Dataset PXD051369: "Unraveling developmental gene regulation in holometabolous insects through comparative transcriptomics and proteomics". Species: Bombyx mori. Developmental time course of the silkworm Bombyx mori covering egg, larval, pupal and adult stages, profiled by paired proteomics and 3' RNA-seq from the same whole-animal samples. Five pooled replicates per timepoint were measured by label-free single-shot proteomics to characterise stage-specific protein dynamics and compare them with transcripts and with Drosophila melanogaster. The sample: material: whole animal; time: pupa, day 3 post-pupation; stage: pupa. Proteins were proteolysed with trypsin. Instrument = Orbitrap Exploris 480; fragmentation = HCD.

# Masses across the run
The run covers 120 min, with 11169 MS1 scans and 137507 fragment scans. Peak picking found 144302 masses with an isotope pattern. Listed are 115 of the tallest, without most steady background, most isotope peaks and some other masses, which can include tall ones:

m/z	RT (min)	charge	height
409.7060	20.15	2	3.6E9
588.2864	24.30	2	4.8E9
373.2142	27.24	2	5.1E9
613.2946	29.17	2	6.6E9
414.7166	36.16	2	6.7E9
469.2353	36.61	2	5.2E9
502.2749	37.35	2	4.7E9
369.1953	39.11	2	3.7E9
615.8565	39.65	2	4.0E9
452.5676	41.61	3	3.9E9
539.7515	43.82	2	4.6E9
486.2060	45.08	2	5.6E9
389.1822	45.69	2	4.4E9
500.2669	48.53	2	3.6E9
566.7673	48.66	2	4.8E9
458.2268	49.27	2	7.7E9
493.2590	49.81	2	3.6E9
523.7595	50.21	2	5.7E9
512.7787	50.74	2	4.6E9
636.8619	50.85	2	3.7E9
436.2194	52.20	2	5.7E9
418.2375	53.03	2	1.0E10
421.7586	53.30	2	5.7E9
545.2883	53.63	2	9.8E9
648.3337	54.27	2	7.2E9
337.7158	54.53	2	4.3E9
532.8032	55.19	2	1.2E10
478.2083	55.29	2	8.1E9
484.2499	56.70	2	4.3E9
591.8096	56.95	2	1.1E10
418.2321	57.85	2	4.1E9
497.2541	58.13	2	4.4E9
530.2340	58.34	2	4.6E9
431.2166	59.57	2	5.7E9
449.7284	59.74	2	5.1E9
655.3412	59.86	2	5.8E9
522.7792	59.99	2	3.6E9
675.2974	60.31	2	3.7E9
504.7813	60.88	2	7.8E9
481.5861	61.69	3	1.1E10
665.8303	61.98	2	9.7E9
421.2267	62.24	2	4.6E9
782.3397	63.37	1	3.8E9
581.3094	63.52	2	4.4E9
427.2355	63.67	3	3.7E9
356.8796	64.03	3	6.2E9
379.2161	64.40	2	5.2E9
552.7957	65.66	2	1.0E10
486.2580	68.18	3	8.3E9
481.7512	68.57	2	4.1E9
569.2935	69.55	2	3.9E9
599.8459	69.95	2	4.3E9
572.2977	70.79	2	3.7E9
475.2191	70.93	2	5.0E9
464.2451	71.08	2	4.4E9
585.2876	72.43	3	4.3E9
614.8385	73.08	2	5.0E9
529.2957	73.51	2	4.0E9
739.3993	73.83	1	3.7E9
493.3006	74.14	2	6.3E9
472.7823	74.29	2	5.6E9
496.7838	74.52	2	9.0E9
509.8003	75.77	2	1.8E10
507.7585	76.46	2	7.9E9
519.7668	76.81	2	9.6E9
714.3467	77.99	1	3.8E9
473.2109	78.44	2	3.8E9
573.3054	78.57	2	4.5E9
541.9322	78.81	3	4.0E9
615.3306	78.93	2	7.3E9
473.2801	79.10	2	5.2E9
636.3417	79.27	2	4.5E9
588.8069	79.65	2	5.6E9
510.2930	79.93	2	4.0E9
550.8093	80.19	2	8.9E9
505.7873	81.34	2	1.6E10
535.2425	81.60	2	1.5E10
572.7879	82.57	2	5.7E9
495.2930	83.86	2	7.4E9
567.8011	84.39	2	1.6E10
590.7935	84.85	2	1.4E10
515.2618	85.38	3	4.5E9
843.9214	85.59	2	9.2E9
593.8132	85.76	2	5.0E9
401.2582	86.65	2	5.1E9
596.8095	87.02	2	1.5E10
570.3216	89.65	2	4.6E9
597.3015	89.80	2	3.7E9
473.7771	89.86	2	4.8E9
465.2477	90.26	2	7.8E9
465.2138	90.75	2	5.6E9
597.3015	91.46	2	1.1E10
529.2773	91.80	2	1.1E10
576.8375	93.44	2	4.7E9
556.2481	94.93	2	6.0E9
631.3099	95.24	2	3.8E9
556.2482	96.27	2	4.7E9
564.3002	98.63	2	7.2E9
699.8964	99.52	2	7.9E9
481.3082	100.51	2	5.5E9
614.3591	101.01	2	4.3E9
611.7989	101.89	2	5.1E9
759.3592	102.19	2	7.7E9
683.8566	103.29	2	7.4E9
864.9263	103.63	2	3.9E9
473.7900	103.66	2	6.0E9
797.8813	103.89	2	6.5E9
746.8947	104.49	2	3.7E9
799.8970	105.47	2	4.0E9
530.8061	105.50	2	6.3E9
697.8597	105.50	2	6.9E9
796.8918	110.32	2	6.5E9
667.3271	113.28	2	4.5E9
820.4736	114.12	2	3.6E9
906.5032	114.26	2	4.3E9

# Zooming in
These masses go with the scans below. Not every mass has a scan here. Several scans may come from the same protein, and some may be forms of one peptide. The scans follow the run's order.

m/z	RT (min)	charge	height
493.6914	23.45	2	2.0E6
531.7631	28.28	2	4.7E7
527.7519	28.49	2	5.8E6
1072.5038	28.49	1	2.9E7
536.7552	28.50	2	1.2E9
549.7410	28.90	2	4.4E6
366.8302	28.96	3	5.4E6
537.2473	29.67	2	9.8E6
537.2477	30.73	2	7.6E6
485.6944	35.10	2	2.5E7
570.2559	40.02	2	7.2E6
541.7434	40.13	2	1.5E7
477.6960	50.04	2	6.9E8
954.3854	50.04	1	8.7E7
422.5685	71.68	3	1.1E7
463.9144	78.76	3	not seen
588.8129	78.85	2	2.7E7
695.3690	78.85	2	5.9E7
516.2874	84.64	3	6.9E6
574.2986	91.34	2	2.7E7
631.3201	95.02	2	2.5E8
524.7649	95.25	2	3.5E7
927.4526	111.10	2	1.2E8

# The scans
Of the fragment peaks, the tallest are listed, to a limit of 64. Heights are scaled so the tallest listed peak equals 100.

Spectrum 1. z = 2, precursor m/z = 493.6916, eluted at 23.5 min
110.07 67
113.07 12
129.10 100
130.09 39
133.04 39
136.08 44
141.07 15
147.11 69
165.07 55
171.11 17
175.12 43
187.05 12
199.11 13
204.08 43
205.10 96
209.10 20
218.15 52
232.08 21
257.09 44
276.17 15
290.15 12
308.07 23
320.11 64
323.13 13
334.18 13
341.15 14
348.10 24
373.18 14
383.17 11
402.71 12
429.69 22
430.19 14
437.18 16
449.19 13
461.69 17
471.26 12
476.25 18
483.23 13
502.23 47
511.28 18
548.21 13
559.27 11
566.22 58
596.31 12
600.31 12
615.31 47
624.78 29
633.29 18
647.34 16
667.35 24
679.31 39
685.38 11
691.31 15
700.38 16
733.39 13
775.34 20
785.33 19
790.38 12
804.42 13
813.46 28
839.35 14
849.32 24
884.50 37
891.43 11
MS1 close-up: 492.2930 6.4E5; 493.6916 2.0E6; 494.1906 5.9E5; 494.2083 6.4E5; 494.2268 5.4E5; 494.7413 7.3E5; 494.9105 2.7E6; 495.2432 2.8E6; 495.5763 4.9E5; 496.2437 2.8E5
Match: M(ox)C(cam)IEM(ox)DR
Confidence: 0.90
Not ruled out: none close
Protein: Phenoloxidase subunit 2 (Q27452)
What each peak is: 133.04 immonium C(cam) | 175.12 y1 | 290.15 y2 | 308.07 b2 | 373.18 y3-64 | 437.18 y3 | 461.69 precursor-64^2 | 502.23 y4-64 | 548.21 y4-18 | 566.22 y4 | 615.31 y5-64 | 679.31 y5 | 775.34 y6-64 | 839.35 y6

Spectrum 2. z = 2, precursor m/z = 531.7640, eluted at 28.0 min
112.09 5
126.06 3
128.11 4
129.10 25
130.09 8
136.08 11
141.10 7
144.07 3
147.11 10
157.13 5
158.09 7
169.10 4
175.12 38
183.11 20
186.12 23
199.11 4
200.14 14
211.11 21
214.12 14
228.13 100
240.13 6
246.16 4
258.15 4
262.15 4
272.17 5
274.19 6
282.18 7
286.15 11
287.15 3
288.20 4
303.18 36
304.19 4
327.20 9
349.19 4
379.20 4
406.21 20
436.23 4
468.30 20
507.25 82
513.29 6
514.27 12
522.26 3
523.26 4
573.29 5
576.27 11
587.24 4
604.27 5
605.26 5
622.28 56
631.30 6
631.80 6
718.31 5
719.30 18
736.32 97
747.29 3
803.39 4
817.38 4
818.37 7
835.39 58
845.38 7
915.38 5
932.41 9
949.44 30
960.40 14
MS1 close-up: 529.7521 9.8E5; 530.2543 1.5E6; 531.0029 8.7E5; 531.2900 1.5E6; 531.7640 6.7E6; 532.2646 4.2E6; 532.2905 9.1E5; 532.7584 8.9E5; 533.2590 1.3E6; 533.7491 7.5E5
Match: INVNN(deam)TGSSR
Confidence: 0.99
Not ruled out: none close
Protein: Phenoloxidase subunit 2 (Q27452)
What each peak is: 112.09 immonium R-17 | 158.09 y1-17 | 175.12 y1 | 186.12 int. NV-28 | 200.14 a2 | 211.11 b2-17 | 214.12 int. NV | 228.13 b2 | 262.15 y2 | 327.20 b3 | 349.19 y3 | 406.21 y4 | 507.25 y5 | 523.26 precursor-17^2 | 604.27 y6-18 | 605.26 y6-17 | 622.28 y6 | 718.31 y7-18 | 719.30 y7-17 | 736.32 y7 | 817.38 y8-18 | 818.37 y8-17 | 835.39 y8 | 932.41 y9-17 | 949.44 y9

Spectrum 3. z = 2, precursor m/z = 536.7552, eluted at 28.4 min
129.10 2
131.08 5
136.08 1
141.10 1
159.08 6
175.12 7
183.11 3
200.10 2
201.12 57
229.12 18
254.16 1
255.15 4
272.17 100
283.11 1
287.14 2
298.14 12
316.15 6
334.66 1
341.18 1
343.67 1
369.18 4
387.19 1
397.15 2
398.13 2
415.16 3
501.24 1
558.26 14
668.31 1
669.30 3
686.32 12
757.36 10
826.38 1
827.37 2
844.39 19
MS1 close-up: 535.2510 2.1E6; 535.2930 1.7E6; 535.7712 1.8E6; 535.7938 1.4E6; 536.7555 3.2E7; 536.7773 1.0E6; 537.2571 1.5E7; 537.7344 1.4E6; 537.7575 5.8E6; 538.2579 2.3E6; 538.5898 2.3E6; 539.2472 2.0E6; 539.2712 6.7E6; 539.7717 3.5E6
Match: DLSAQGNDPR
Confidence: 0.99
Not ruled out: none close
Protein: Phenoloxidase subunit 2 (Q27452)
What each peak is: 131.08 int. SA-28 | 159.08 int. SA | 175.12 y1 | 200.10 int. AQ | 201.12 a2 | 229.12 b2 | 254.16 y2-18 | 255.15 y2-17 | 272.17 y2 | 287.14 int. SAQ | 298.14 b3-18 | 316.15 b3 | 334.66 y6-18^2 | 343.67 y6^2 | 369.18 b4-18 | 387.19 b4 | 415.16 int. QGND | 501.24 y4 | 558.26 y5 | 669.30 y6-17 | 757.36 y7 | 826.38 y8-18 | 827.37 y8-17 | 844.39 y8

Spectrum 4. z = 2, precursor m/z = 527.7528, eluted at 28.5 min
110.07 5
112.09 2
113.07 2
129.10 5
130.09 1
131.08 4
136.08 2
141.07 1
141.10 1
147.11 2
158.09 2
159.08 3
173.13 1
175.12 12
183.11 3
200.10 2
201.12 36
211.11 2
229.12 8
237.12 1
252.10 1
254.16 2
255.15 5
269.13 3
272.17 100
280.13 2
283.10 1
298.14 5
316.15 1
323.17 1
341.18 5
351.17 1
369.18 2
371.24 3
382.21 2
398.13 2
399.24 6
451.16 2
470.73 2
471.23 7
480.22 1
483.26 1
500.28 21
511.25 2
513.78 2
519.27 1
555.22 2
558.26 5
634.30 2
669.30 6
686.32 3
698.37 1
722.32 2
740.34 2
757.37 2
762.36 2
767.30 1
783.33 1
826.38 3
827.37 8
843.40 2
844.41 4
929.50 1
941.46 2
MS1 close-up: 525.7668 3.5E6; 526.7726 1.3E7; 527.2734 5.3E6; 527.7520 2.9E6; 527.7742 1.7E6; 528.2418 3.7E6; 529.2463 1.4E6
Compared with scan 3, the neutral mass is about 18.00 Da lighter. The peaks in common include scan 3's y1, y2, y5 and y7. Moved by the same mass: scan 3's b2 to 211.11, b3 to 298.14, b4 to 369.18.
Match: D(-h2o)LSAQGNDPR
Confidence: 0.80
Not ruled out: DLS(-h2o)AQGNDPR, 0.10
Protein: Phenoloxidase subunit 2 (Q27452)
What each peak is, assuming the first: 112.09 immonium R-17 | 131.08 int. SA-28 | 141.07 int. SA-18 | 158.09 y1-17 | 159.08 int. SA | 173.13 int. LS-28 | 175.12 y1 | 183.11 a2 | 200.10 int. AQ | 201.12 int. LS | 211.11 b2 | 254.16 y2-18 | 255.15 y2-17 | 272.17 y2 | 280.13 b3-18 | 298.14 b3 | 341.18 a4 | 351.17 b4-18 | 369.18 b4 | 470.73 y9-17^2 | 558.26 y5 | 669.30 y6-17 | 686.32 y6 | 740.34 y7-17 | 757.37 y7 | 783.33 b8 | 826.38 y8-18 | 827.37 y8-17

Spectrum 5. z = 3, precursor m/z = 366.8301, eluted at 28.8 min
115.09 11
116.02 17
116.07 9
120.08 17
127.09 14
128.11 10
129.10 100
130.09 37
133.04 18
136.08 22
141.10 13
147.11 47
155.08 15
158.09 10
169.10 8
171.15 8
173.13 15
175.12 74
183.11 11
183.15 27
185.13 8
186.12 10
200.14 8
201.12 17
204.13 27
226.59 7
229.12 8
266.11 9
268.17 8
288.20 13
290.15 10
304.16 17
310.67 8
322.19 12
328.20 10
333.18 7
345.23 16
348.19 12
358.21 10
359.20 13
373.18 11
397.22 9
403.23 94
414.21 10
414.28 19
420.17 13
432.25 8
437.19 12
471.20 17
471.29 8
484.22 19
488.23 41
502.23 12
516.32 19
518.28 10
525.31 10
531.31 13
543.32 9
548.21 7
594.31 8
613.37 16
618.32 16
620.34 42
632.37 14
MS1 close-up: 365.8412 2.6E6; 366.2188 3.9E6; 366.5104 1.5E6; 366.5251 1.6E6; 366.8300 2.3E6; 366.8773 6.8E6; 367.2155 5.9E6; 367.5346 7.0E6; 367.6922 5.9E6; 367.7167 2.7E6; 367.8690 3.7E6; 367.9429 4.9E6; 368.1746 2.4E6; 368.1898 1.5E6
Against scan 1, the neutral mass is about 112.10 Da heavier. Shared peaks include scan 1's y1, y2 and y3. Shifted by that mass: scan 1's b2 to 420.17 (b3 here).
Match: KMC(cam)IEM(ox)DR
Confidence: 0.90
Not ruled out: none close
Protein: Phenoloxidase subunit 2 (Q27452)
What each peak is: 133.04 immonium C(cam) | 158.09 y1-17 | 175.12 y1 | 290.15 y2 | 373.18 y3-64 | 420.17 b3 | 437.19 y3 | 548.21 y4-18
Probable second peptide in the scan: KAQC(cam)PIVER, charge 3, m/z 367.53; its peaks: 200.14 b2 | 304.16 y2 | 328.20 b3 | 403.23 y3 | 488.23 b4 | 516.32 y4 | 613.37 y5

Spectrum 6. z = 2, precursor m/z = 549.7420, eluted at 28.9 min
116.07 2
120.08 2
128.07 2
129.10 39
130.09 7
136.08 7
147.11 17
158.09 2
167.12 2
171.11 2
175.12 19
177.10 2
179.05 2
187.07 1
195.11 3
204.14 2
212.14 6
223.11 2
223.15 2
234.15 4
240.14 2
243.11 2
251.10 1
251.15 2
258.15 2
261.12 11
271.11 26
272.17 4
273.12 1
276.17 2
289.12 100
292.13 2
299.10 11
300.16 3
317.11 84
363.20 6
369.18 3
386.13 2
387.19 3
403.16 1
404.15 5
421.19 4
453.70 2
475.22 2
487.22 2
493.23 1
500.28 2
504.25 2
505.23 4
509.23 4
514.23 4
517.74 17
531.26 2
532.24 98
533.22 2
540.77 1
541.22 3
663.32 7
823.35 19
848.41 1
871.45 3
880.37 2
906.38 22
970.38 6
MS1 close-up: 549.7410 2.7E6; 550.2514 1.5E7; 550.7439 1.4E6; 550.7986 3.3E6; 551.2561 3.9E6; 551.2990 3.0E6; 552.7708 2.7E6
Match: KM(ox)C(cam)IEMDR
Confidence: 0.90
Not ruled out: none close
Protein: Phenoloxidase subunit 2 (Q27452)
What each peak is: 158.09 y1-17 | 175.12 y1 | 212.14 b2-64 | 273.12 y2-17 | 421.19 y3 | 517.74 precursor-64^2 | 663.32 y5 | 823.35 y6 | 906.38 y7-64 | 970.38 y7

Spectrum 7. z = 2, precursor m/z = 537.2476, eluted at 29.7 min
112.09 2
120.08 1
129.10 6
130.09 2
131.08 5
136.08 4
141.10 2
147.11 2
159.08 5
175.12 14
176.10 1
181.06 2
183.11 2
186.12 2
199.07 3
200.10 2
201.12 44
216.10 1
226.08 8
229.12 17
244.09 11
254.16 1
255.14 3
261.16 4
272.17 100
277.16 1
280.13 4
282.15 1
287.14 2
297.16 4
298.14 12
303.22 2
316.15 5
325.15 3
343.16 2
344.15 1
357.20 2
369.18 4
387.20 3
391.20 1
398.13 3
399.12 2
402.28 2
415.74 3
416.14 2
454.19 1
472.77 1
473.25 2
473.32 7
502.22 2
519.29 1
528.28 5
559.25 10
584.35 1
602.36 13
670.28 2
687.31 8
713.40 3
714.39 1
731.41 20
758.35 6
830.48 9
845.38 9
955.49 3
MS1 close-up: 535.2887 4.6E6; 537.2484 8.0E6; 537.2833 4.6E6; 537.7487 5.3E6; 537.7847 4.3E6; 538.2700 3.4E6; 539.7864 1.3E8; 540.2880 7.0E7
Against scan 3, the neutral mass is about 0.98 Da heavier. Shared peaks include that scan's b2, b3, y1 and y2. Shifted by that mass, divided by the ion's charge: that scan's y4 to 502.22, y5 to 559.25, y6^2 to 344.15, y7 to 758.35, y8 to 845.38.
Match: DLSAQGN(deam)DPR
Confidence: 0.99
Not ruled out: none close
Protein: Phenoloxidase subunit 2 (Q27452)
What each peak is: 112.09 immonium R-17 | 131.08 int. SA-28 | 159.08 int. SA | 175.12 y1 | 200.10 int. AQ | 201.12 a2 | 229.12 b2 | 254.16 y2-18 | 255.14 y2-17 | 272.17 y2 | 280.13 y5^2 | 287.14 int. SAQ | 298.14 b3-18 | 316.15 b3 | 344.15 y6^2 | 369.18 b4-18 | 387.20 y3 | 416.14 int. QGN(deam)D | 502.22 y4 | 559.25 y5 | 758.35 y7 | 845.38 y8

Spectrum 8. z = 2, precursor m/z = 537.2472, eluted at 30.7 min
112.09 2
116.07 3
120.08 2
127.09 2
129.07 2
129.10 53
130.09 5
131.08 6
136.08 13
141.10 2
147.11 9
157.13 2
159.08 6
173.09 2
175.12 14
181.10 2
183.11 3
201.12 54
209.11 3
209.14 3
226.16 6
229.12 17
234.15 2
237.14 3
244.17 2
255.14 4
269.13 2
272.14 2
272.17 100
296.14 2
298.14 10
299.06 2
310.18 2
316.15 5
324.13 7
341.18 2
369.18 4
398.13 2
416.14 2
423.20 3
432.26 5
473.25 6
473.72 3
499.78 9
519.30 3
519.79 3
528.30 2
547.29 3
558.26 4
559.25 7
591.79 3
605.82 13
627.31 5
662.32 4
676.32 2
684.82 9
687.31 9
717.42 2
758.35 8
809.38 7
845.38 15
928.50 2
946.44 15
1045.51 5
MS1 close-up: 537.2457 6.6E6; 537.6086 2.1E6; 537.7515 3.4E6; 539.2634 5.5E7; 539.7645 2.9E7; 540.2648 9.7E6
Same precursor as scan 7. Shared peaks include that scan's b2, b3, y1, y2, y5, y7 and y8.
Match: DLSAQGN(deam)DPR
Confidence: 0.90
Not ruled out: none close
Protein: Phenoloxidase subunit 2 (Q27452)
What each peak is: 112.09 immonium R-17 | 131.08 int. SA-28 | 159.08 int. SA | 175.12 y1 | 201.12 a2 | 229.12 b2 | 255.14 y2-17 | 272.17 y2 | 298.14 b3-18 | 316.15 b3 | 369.18 b4-18 | 559.25 y5 | 687.31 y6 | 758.35 y7 | 845.38 y8

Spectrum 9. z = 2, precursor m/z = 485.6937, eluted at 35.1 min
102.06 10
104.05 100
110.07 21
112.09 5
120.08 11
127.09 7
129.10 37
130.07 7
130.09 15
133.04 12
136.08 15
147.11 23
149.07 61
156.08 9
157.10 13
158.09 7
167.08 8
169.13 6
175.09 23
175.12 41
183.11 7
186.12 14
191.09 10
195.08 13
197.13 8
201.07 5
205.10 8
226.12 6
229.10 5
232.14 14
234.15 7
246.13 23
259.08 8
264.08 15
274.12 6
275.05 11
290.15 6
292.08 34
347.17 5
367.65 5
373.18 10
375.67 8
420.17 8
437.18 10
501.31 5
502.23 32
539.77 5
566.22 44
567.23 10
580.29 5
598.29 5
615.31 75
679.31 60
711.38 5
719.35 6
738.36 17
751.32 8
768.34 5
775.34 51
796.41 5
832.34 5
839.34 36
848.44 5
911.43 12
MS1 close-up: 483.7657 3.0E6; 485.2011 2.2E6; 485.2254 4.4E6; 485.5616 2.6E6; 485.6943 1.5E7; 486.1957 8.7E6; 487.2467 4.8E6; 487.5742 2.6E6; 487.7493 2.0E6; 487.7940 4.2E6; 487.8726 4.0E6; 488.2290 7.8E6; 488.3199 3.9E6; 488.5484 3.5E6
Against scan 1, this peptide measures about 16.00 Da lighter. Shared peaks include scan 1's y1, y2, y3, y4, y5 and y6. Shifted by that mass: that scan's b2 to 292.08.
Match: MC(cam)IEM(ox)DR
Confidence: 0.99
Not ruled out: none close
Protein: Phenoloxidase subunit 2 (Q27452)
What each peak is: 102.06 immonium E | 104.05 immonium M | 112.09 immonium R-17 | 133.04 immonium C(cam) | 158.09 y1-17 | 175.12 y1 | 264.08 a2 | 290.15 y2 | 292.08 b2 | 373.18 y3-64 | 420.17 y6^2 | 437.18 y3 | 502.23 y4-64 | 566.22 y4 | 615.31 y5-64 | 679.31 y5 | 775.34 y6-64 | 839.34 y6

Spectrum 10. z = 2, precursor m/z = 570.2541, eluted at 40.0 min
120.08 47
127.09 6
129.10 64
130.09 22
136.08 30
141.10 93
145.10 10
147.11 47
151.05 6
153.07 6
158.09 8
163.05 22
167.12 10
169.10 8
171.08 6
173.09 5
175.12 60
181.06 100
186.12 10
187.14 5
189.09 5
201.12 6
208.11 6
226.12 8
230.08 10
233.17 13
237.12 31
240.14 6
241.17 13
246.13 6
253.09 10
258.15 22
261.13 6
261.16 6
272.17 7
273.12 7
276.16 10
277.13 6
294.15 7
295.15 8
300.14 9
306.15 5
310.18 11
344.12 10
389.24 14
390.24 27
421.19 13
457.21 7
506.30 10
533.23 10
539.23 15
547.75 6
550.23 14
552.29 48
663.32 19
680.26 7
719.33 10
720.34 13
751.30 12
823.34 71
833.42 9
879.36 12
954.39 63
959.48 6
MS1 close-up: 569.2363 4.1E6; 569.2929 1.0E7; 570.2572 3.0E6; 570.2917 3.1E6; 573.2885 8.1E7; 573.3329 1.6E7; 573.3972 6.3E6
Against scan 6, this peptide measures about 41.02 Da heavier. The peaks in common include scan 6's y1, y3, y5 and y6.
Match: K(cam)MC(cam)IEMDR
Confidence: 0.65
Not ruled out: (cam)-KMC(cam)IEMDR, 0.25
Protein: Phenoloxidase subunit 2 (Q27452)
What each peak is, assuming the first: 158.09 y1-17 | 175.12 y1 | 273.12 y2-17 | 300.14 b2-17 | 421.19 y3 | 550.23 y4 | 663.32 y5 | 823.34 y6 | 954.39 y7

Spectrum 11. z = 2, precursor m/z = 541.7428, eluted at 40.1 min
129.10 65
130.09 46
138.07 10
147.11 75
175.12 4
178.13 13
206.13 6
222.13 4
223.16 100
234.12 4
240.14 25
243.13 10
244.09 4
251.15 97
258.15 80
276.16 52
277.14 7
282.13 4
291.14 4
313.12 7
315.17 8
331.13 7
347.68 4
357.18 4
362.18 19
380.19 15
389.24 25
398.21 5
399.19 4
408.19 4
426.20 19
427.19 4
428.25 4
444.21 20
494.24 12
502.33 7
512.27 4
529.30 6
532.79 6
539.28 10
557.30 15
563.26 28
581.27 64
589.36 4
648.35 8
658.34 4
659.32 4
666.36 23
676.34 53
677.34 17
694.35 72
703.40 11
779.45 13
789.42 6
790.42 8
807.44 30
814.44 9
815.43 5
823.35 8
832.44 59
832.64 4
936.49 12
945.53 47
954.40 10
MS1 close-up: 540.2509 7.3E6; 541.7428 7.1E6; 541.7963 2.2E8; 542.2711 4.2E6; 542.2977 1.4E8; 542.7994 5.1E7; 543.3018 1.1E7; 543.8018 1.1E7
Match: not identified
Seems to contain ions of: HLENSLIEK, charge 2, m/z 541.80; its peaks: 147.11 y1 | 251.15 b2 | 276.16 y2 | 380.19 b3 | 389.24 y3 | 494.24 b4 | 502.33 y4 | 581.27 b5 | 589.36 y5 | 694.35 b6 | 703.40 y6 | 807.44 b7 | 832.44 y7 | 945.53 y8

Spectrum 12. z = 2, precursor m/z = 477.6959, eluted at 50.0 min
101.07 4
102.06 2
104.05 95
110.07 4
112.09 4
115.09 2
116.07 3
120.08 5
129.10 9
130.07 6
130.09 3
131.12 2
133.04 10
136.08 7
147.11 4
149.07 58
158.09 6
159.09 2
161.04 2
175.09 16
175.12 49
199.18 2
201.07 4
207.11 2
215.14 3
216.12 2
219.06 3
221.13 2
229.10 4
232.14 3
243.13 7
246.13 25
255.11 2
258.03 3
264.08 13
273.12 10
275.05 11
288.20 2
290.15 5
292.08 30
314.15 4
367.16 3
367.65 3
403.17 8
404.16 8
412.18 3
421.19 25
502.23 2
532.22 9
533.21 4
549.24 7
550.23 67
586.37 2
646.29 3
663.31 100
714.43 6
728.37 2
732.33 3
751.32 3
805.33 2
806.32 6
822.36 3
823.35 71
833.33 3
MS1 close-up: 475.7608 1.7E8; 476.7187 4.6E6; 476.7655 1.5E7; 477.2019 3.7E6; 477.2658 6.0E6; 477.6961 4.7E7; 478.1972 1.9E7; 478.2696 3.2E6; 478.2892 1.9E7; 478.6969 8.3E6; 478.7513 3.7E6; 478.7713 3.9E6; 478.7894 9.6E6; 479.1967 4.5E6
Relative to scan 9, the neutral mass is about 16.00 Da lighter. Recurring here: that scan's b2, y1 and y2. Moved by the same mass, divided by the ion's charge: that scan's y3 to 421.19, y4 to 550.23, y5 to 663.31, y6 to 823.35, y6^2 to 412.18.
Match: MC(cam)IEMDR
Confidence: 0.99
Not ruled out: none close
Protein: Phenoloxidase subunit 2 (Q27452)
What each peak is: 102.06 immonium E | 104.05 immonium M | 112.09 immonium R-17 | 133.04 immonium C(cam) | 158.09 y1-17 | 175.12 y1 | 215.14 int. IE-28 | 243.13 int. IE | 264.08 a2 | 273.12 y2-17 | 290.15 y2 | 292.08 b2 | 403.17 int. C(cam)IE | 404.16 y3-17 | 412.18 y6^2 | 421.19 y3 | 532.22 y4-18 | 533.21 y4-17 | 550.23 y4 | 646.29 y5-17 | 663.31 y5 | 805.33 y6-18 | 806.32 y6-17 | 823.35 y6

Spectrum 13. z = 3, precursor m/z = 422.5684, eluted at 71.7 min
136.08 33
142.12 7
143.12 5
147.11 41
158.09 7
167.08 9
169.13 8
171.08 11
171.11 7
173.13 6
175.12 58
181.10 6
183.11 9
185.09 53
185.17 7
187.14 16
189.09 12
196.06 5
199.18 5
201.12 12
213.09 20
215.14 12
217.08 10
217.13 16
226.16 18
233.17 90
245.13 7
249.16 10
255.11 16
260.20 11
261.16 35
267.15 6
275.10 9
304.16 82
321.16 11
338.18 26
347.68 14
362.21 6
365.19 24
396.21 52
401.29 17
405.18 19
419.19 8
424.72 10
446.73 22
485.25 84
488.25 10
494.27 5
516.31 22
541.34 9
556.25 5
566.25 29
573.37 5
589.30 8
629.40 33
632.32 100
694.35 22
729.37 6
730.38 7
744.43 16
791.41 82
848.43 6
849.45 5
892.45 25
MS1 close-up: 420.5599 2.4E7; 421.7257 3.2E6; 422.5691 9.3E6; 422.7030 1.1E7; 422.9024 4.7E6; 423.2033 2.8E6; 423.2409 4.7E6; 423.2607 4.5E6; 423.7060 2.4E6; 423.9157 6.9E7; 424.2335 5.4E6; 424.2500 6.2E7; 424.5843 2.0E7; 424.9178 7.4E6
Match: IFITPKFDER
Confidence: 0.99
Not ruled out: none close
Protein: Phenoloxidase subunit 2 (Q27452)
What each peak is: 158.09 y1-17 | 175.12 y1 | 233.17 a2 | 261.16 b2 | 304.16 y2 | 347.68 y5^2 | 362.21 int. FIT | 396.21 y6^2 | 419.19 y3 | 446.73 y7^2 | 488.25 int. PKFD | 494.27 y8-18^2 | 566.25 y4 | 694.35 y5 | 791.41 y6 | 892.45 y7

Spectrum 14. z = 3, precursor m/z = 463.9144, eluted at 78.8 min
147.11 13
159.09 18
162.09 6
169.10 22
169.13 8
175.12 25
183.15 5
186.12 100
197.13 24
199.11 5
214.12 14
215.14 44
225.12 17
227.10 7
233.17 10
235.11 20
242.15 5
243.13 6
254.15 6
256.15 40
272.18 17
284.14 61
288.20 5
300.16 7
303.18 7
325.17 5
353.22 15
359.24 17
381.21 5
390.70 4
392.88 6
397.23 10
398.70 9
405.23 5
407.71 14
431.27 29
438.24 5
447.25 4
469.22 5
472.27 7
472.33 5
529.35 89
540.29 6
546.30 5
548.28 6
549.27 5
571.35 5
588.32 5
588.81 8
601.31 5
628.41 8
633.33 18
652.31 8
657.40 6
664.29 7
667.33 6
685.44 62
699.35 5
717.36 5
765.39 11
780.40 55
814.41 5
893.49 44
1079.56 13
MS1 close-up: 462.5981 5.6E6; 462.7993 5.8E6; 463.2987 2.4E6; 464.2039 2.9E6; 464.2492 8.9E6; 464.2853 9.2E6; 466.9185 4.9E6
Match: NVPWIFSDQRK
Confidence: 0.99
Not ruled out: none close
Protein: Phenoloxidase subunit 2 (Q27452)
What each peak is: 147.11 y1 | 159.09 immonium W | 186.12 a2 | 214.12 b2 | 390.70 y6^2 | 392.88 y9^3 | 397.23 int. PWI | 431.27 y3 | 447.25 y7^2 | 540.29 y8^2 | 546.30 y4 | 588.81 y9^2 | 633.33 y5 | 780.40 y6 | 893.49 y7 | 1079.56 y8

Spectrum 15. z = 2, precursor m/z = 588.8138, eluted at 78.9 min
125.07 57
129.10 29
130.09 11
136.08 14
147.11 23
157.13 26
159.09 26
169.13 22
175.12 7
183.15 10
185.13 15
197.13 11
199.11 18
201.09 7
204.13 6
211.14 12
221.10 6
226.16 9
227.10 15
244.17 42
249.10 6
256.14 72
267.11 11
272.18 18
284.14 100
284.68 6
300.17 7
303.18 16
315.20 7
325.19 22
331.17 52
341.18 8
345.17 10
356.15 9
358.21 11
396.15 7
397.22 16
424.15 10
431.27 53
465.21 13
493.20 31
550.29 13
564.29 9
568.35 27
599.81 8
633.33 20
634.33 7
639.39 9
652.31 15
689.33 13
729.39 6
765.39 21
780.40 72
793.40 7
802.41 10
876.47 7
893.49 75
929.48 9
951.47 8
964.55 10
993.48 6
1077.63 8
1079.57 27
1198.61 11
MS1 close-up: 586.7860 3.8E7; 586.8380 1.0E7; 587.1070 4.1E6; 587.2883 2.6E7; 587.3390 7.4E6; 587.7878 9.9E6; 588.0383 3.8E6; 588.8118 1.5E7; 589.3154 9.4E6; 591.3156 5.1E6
Against scan 14, this peptide measures about 213.11 Da lighter. Shared peaks include that scan's y1, y3, y5, y6, y7 and y8.
Match: PWIFSDQRK
Confidence: 0.99
Not ruled out: none close
Protein: Phenoloxidase subunit 2 (Q27452)
What each peak is: 129.10 y1-18 | 130.09 y1-17 | 147.11 y1 | 159.09 immonium W | 256.14 a2 | 272.18 int. WI-28 | 284.14 b2 | 300.17 int. WI | 397.22 b3 | 431.27 y3 | 633.33 y5 | 780.40 y6 | 876.47 y7-17 | 893.49 y7 | 1079.57 y8

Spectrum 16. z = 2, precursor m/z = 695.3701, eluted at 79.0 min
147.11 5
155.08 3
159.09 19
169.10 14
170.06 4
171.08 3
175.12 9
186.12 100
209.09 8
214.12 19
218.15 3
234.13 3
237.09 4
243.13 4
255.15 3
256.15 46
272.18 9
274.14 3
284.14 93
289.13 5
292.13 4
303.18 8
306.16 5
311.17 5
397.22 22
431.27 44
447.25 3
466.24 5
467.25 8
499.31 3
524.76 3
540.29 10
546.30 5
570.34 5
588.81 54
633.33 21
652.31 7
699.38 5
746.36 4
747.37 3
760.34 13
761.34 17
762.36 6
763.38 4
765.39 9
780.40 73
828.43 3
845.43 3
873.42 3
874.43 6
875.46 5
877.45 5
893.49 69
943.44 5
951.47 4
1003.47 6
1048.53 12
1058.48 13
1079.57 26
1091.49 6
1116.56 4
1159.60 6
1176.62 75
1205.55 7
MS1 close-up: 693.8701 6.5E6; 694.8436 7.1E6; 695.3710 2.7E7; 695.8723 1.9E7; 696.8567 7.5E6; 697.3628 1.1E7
Same neutral mass as scan 14, at another charge and at about the same time. The peaks in common include scan 14's y4, y5, y6, y7, y7^2, y8, y8^2 and y9^2.
Match: NVPWIFSDQRK
Confidence: 0.99
Not ruled out: none close
Protein: Phenoloxidase subunit 2 (Q27452)
What each peak is: 147.11 y1 | 159.09 immonium W | 186.12 a2 | 214.12 b2 | 256.15 int. PW-28 | 284.14 int. PW | 311.17 b3 | 397.22 int. PWI | 431.27 y3 | 447.25 y7^2 | 540.29 y8^2 | 546.30 y4 | 588.81 y9^2 | 633.33 y5 | 746.36 int. PWIFSD | 763.38 y6-17 | 780.40 y6 | 893.49 y7 | 1079.57 y8 | 1159.60 y9-17 | 1176.62 y9

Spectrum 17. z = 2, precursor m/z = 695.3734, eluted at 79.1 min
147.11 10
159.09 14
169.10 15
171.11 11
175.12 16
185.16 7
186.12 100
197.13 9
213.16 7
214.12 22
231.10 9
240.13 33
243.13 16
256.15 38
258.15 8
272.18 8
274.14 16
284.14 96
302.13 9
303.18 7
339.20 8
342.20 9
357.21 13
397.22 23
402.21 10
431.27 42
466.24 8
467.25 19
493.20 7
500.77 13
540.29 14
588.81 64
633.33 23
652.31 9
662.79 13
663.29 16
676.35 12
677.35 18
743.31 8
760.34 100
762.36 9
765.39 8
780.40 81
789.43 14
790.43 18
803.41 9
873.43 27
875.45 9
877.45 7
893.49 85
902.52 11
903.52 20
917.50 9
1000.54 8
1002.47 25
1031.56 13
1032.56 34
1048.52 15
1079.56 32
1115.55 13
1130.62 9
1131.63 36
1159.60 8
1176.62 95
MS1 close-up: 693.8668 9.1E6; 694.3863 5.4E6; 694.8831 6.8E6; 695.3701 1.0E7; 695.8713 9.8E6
The same precursor as scan 16 and at about the same time. The peaks in common include that scan's y3, y5, y6, y7, y8, y8^2, y9 and y9^2.
Match: NVPWIFSDQRK
Confidence: 0.90
Not ruled out: none close
Protein: Phenoloxidase subunit 2 (Q27452)
What each peak is: 147.11 y1 | 159.09 immonium W | 186.12 a2 | 214.12 b2 | 397.22 int. PWI | 431.27 y3 | 540.29 y8^2 | 588.81 y9^2 | 633.33 y5 | 780.40 y6 | 893.49 y7 | 1079.56 y8 | 1159.60 y9-17 | 1176.62 y9
Probable second peptide in the scan: EKVELILEQMR, charge 2, m/z 694.38; its peaks: 175.12 y1 | 258.15 b2 | 357.21 b3 | 676.35 y5 | 789.43 y6 | 902.52 y7 | 1031.56 y8 | 1130.62 y9

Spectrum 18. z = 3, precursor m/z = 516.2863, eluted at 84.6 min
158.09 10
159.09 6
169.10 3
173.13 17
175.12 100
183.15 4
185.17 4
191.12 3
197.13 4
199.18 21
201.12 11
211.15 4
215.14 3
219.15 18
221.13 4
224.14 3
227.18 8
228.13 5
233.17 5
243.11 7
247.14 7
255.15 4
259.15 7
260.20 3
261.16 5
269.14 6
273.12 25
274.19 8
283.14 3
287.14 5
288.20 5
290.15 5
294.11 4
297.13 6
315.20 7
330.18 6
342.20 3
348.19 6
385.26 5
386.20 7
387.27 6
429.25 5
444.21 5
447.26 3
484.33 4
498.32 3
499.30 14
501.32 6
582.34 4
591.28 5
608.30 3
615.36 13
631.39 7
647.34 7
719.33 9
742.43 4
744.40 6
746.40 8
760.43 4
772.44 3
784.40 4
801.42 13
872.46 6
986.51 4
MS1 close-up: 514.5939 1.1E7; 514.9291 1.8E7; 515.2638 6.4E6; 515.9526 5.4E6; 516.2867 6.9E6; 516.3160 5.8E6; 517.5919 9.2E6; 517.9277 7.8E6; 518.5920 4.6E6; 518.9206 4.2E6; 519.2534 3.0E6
Match: FVTVLNAGENNIVR via the M+1 peak
Confidence: 0.99
Not ruled out: none close
Protein: Phenoloxidase subunit 2 (Q27452)
What each peak is: 158.09 y1-17 | 173.13 int. VT-28 | 175.12 y1 | 201.12 int. VT | 219.15 a2 | 228.13 int. LN | 247.14 b2 | 274.19 y2 | 330.18 b3-18 | 348.19 b3 | 387.27 y3 | 429.25 b4-18 | 447.26 b4 | 501.32 y4 | 615.36 y5 | 744.40 y6 | 784.40 y7-17 | 801.42 y7 | 872.46 y8 | 986.51 y9

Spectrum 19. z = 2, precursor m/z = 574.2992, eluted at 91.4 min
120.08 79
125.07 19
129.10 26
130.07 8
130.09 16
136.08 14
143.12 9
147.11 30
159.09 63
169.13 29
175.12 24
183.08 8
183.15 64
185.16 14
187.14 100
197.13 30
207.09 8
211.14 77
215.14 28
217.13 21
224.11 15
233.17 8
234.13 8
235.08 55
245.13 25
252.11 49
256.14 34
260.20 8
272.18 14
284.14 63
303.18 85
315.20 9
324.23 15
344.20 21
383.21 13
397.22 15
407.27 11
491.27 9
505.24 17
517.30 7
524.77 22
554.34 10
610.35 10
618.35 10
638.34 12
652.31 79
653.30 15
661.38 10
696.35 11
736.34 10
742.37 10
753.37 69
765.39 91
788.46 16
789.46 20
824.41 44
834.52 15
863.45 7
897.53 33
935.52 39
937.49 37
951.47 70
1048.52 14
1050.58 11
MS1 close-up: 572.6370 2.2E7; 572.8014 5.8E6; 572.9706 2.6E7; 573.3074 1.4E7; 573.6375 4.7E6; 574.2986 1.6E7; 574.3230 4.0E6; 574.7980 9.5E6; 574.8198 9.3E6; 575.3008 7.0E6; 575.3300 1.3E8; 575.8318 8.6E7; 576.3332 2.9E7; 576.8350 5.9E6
Match: VPWIFSDQR
Confidence: 0.99
Not ruled out: none close
Protein: Phenoloxidase subunit 2 (Q27452)
What each peak is: 120.08 immonium F | 159.09 immonium W | 169.13 a2 | 175.12 y1 | 197.13 b2 | 303.18 y2 | 383.21 b3 | 397.22 int. PWI | 505.24 y4 | 524.77 y8^2 | 652.31 y5 | 765.39 y6 | 951.47 y7 | 1048.52 y8

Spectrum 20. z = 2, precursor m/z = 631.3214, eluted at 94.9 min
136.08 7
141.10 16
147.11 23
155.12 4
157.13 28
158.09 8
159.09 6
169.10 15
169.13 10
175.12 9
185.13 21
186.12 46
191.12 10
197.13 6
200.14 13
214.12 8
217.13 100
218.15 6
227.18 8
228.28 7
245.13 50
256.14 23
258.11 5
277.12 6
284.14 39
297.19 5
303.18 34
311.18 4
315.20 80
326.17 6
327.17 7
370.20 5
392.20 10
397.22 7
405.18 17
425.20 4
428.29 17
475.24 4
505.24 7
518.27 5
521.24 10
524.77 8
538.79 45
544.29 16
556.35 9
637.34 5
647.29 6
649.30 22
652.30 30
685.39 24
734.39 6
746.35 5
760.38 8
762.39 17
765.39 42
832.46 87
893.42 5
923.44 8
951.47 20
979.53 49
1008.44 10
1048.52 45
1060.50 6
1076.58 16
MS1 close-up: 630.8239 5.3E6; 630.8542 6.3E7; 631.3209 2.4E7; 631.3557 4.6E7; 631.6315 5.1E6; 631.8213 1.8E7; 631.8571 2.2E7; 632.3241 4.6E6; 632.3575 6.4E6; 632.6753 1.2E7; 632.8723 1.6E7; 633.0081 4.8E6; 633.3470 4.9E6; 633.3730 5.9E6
Against scan 19, this peptide measures about 114.04 Da heavier. The peaks in common include that scan's y1, y2, y4, y5, y6, y7, y8 and y8^2. Moved by the same mass: that scan's b2 to 311.18 (b3 here).
Match: NVPWIFSDQR
Confidence: 0.99
Not ruled out: none close
Protein: Phenoloxidase subunit 2 (Q27452)
What each peak is: 158.09 y1-17 | 159.09 immonium W | 175.12 y1 | 186.12 a2 | 214.12 b2 | 303.18 y2 | 311.18 b3 | 397.22 int. PWI | 505.24 y4 | 524.77 y8^2 | 652.30 y5 | 746.35 int. PWIFSD | 765.39 y6 | 951.47 y7 | 1048.52 y8
Probable second peptide in the scan: IAPFFEQLPAK, charge 2, m/z 630.85; its peaks: 147.11 y1 | 185.13 b2 | 218.15 y2 | 315.20 y3 | 428.29 y4 | 556.35 y5 | 685.39 y6 | 832.46 y7 | 979.53 y8 | 1076.58 y9

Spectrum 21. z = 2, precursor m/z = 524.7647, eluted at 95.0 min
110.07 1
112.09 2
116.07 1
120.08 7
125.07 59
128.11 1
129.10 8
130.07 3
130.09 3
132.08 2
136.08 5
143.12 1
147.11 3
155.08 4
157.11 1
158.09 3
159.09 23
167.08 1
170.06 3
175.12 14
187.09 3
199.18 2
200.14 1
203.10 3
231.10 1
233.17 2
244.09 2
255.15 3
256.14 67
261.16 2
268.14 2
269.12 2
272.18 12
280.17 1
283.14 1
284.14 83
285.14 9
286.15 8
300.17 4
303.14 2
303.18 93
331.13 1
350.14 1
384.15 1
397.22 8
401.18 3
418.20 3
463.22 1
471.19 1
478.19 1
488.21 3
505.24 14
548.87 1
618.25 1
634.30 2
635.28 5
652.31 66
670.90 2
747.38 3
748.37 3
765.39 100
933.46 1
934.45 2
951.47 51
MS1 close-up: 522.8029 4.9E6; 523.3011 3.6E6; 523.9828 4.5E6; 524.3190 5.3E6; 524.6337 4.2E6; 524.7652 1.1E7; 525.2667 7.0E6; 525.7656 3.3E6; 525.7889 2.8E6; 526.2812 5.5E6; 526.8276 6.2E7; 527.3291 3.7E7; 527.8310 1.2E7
Compared with scan 19, this peptide measures about 99.07 Da lighter. The peaks in common include scan 19's y1, y2, y4, y5, y6 and y7. Shifted by that mass: that scan's b3 to 284.14 (b2 here).
Match: PWIFSDQR
Confidence: 0.99
Not ruled out: none close
Protein: Phenoloxidase subunit 2 (Q27452)
What each peak is: 112.09 immonium R-17 | 120.08 immonium F | 157.11 y1-18 | 158.09 y1-17 | 159.09 immonium W | 175.12 y1 | 233.17 int. IF-28 | 244.09 int. DQ | 256.14 a2 | 261.16 int. IF | 272.18 int. WI-28 | 284.14 b2 | 286.15 y2-17 | 300.17 int. WI | 303.18 y2 | 331.13 int. SDQ | 350.14 int. FSD | 397.22 b3 | 401.18 y3-17 | 418.20 y3 | 463.22 int. IFSD | 478.19 int. FSDQ | 488.21 y4-17 | 505.24 y4 | 634.30 y5-18 | 635.28 y5-17 | 652.31 y5 | 747.38 y6-18 | 748.37 y6-17 | 765.39 y6 | 933.46 y7-18 | 951.47 y7

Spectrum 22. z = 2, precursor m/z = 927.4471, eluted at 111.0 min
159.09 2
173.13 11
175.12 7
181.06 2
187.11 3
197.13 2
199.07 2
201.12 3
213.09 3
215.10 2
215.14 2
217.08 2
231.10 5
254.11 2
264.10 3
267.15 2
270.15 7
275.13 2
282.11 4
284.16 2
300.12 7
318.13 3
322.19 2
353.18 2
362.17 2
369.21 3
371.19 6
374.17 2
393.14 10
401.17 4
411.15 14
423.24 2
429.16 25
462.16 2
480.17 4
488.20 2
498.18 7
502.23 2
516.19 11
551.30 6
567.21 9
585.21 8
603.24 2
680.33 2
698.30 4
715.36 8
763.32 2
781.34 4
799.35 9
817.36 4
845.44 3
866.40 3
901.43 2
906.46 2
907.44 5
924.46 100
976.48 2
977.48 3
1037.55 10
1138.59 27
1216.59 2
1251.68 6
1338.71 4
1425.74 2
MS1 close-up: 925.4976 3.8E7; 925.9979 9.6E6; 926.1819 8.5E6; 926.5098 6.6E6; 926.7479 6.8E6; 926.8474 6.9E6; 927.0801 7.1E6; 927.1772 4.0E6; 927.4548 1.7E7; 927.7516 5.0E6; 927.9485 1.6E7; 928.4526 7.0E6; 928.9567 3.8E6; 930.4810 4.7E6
Match: (pyro)-QSTESSITIPFEQTFR
Confidence: 0.99
Not ruled out: none close
Protein: Phenoloxidase subunit 2 (Q27452)
What each peak is: 173.13 int. SI-28 | 175.12 y1 | 181.06 b2-18 | 197.13 int. IT-18 | 199.07 b2 | 201.12 int. SI | 213.09 int. TE-18 | 215.14 int. IT | 217.08 int. ES | 231.10 int. TE | 282.11 b3-18 | 300.12 b3 | 318.13 int. STE | 322.19 y2 | 374.17 int. PFE | 401.17 a4 | 411.15 b4-18 | 423.24 y3 | 429.16 b4 | 488.20 a5 | 498.18 b5-18 | 502.23 int. PFEQ | 516.19 b5 | 551.30 y4 | 585.21 b6-18 | 799.35 b8-18 | 817.36 b8 | 906.46 y7-18 | 907.44 y7-17 | 924.46 y7 | 1037.55 y8 | 1138.59 y9 | 1251.68 y10 | 1338.71 y11 | 1425.74 y12

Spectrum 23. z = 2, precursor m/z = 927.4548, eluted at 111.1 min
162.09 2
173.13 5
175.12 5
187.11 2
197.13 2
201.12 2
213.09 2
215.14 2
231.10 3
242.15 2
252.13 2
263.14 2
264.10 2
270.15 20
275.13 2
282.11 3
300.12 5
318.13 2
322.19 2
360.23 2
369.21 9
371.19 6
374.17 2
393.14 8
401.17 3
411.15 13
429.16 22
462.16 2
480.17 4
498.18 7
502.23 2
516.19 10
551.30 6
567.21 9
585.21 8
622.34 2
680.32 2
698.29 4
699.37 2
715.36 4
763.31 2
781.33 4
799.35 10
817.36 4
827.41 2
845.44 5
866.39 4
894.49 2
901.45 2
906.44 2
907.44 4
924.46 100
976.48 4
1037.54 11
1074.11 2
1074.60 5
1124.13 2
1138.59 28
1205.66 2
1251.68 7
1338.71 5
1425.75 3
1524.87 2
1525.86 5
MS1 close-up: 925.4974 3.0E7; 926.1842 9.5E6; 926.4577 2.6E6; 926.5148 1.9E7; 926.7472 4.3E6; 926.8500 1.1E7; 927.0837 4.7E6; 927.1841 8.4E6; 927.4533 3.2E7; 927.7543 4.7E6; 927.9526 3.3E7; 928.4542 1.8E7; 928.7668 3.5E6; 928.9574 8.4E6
Same precursor as scan 22 and at about the same time. Recurring here: scan 22's y2, y4, y7, y8, y9, y10, y11 and y12.
Match: (pyro)-QSTESSITIPFEQTFR
Confidence: 0.99
Not ruled out: none close
Protein: Phenoloxidase subunit 2 (Q27452)
What each peak is: 173.13 int. SI-28 | 175.12 y1 | 197.13 int. IT-18 | 201.12 int. SI | 213.09 int. TE-18 | 215.14 int. IT | 231.10 int. TE | 282.11 b3-18 | 300.12 b3 | 318.13 int. STE | 322.19 y2 | 374.17 int. PFE | 401.17 a4 | 411.15 b4-18 | 429.16 b4 | 498.18 b5-18 | 516.19 b5 | 551.30 y4 | 585.21 b6-18 | 799.35 b8-18 | 817.36 b8 | 827.41 y6 | 906.44 y7-18 | 907.44 y7-17 | 924.46 y7 | 1037.54 y8 | 1138.59 y9 | 1251.68 y10 | 1338.71 y11 | 1425.75 y12

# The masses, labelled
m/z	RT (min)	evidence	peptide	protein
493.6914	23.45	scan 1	M(ox)C(cam)IEM(ox)DR	Phenoloxidase subunit 2 (Q27452)
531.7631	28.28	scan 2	INVNN(deam)TGSSR	Phenoloxidase subunit 2 (Q27452)
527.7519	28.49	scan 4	D(-h2o)LSAQGNDPR (site uncertain)	Phenoloxidase subunit 2 (Q27452)
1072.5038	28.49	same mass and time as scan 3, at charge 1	DLSAQGNDPR	Phenoloxidase subunit 2 (Q27452)
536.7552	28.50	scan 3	DLSAQGNDPR	Phenoloxidase subunit 2 (Q27452)
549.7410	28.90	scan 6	KM(ox)C(cam)IEMDR	Phenoloxidase subunit 2 (Q27452)
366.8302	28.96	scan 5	KMC(cam)IEM(ox)DR	Phenoloxidase subunit 2 (Q27452)
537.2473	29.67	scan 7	DLSAQGN(deam)DPR	Phenoloxidase subunit 2 (Q27452)
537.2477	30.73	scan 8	DLSAQGN(deam)DPR	Phenoloxidase subunit 2 (Q27452)
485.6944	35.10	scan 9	MC(cam)IEM(ox)DR	Phenoloxidase subunit 2 (Q27452)
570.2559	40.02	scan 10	K(cam)MC(cam)IEMDR (site uncertain)	Phenoloxidase subunit 2 (Q27452)
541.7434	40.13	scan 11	not assigned	-
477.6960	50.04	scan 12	MC(cam)IEMDR	Phenoloxidase subunit 2 (Q27452)
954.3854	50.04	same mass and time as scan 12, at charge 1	MC(cam)IEMDR	Phenoloxidase subunit 2 (Q27452)
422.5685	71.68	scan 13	IFITPKFDER	Phenoloxidase subunit 2 (Q27452)
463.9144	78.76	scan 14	NVPWIFSDQRK	Phenoloxidase subunit 2 (Q27452)
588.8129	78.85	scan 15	PWIFSDQRK	Phenoloxidase subunit 2 (Q27452)
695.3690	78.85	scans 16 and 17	NVPWIFSDQRK	Phenoloxidase subunit 2 (Q27452)
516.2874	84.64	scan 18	FVTVLNAGENNIVR via the M+1 peak	Phenoloxidase subunit 2 (Q27452)
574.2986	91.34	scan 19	VPWIFSDQR	Phenoloxidase subunit 2 (Q27452)
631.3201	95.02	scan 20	NVPWIFSDQR	Phenoloxidase subunit 2 (Q27452)
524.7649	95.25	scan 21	PWIFSDQR	Phenoloxidase subunit 2 (Q27452)
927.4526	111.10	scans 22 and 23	(pyro)-QSTESSITIPFEQTFR	Phenoloxidase subunit 2 (Q27452)

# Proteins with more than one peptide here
- Scans 1, 2, 3, 4, 5, 6, 7, 8, 9, 10, 12, 13, 14, 15, 16, 17, 18, 19, 20, 21, 22 and 23: 12 peptides of Phenoloxidase subunit 2 (Q27452). These scans cover residues 491-500 and 506-573 of its 693 residues.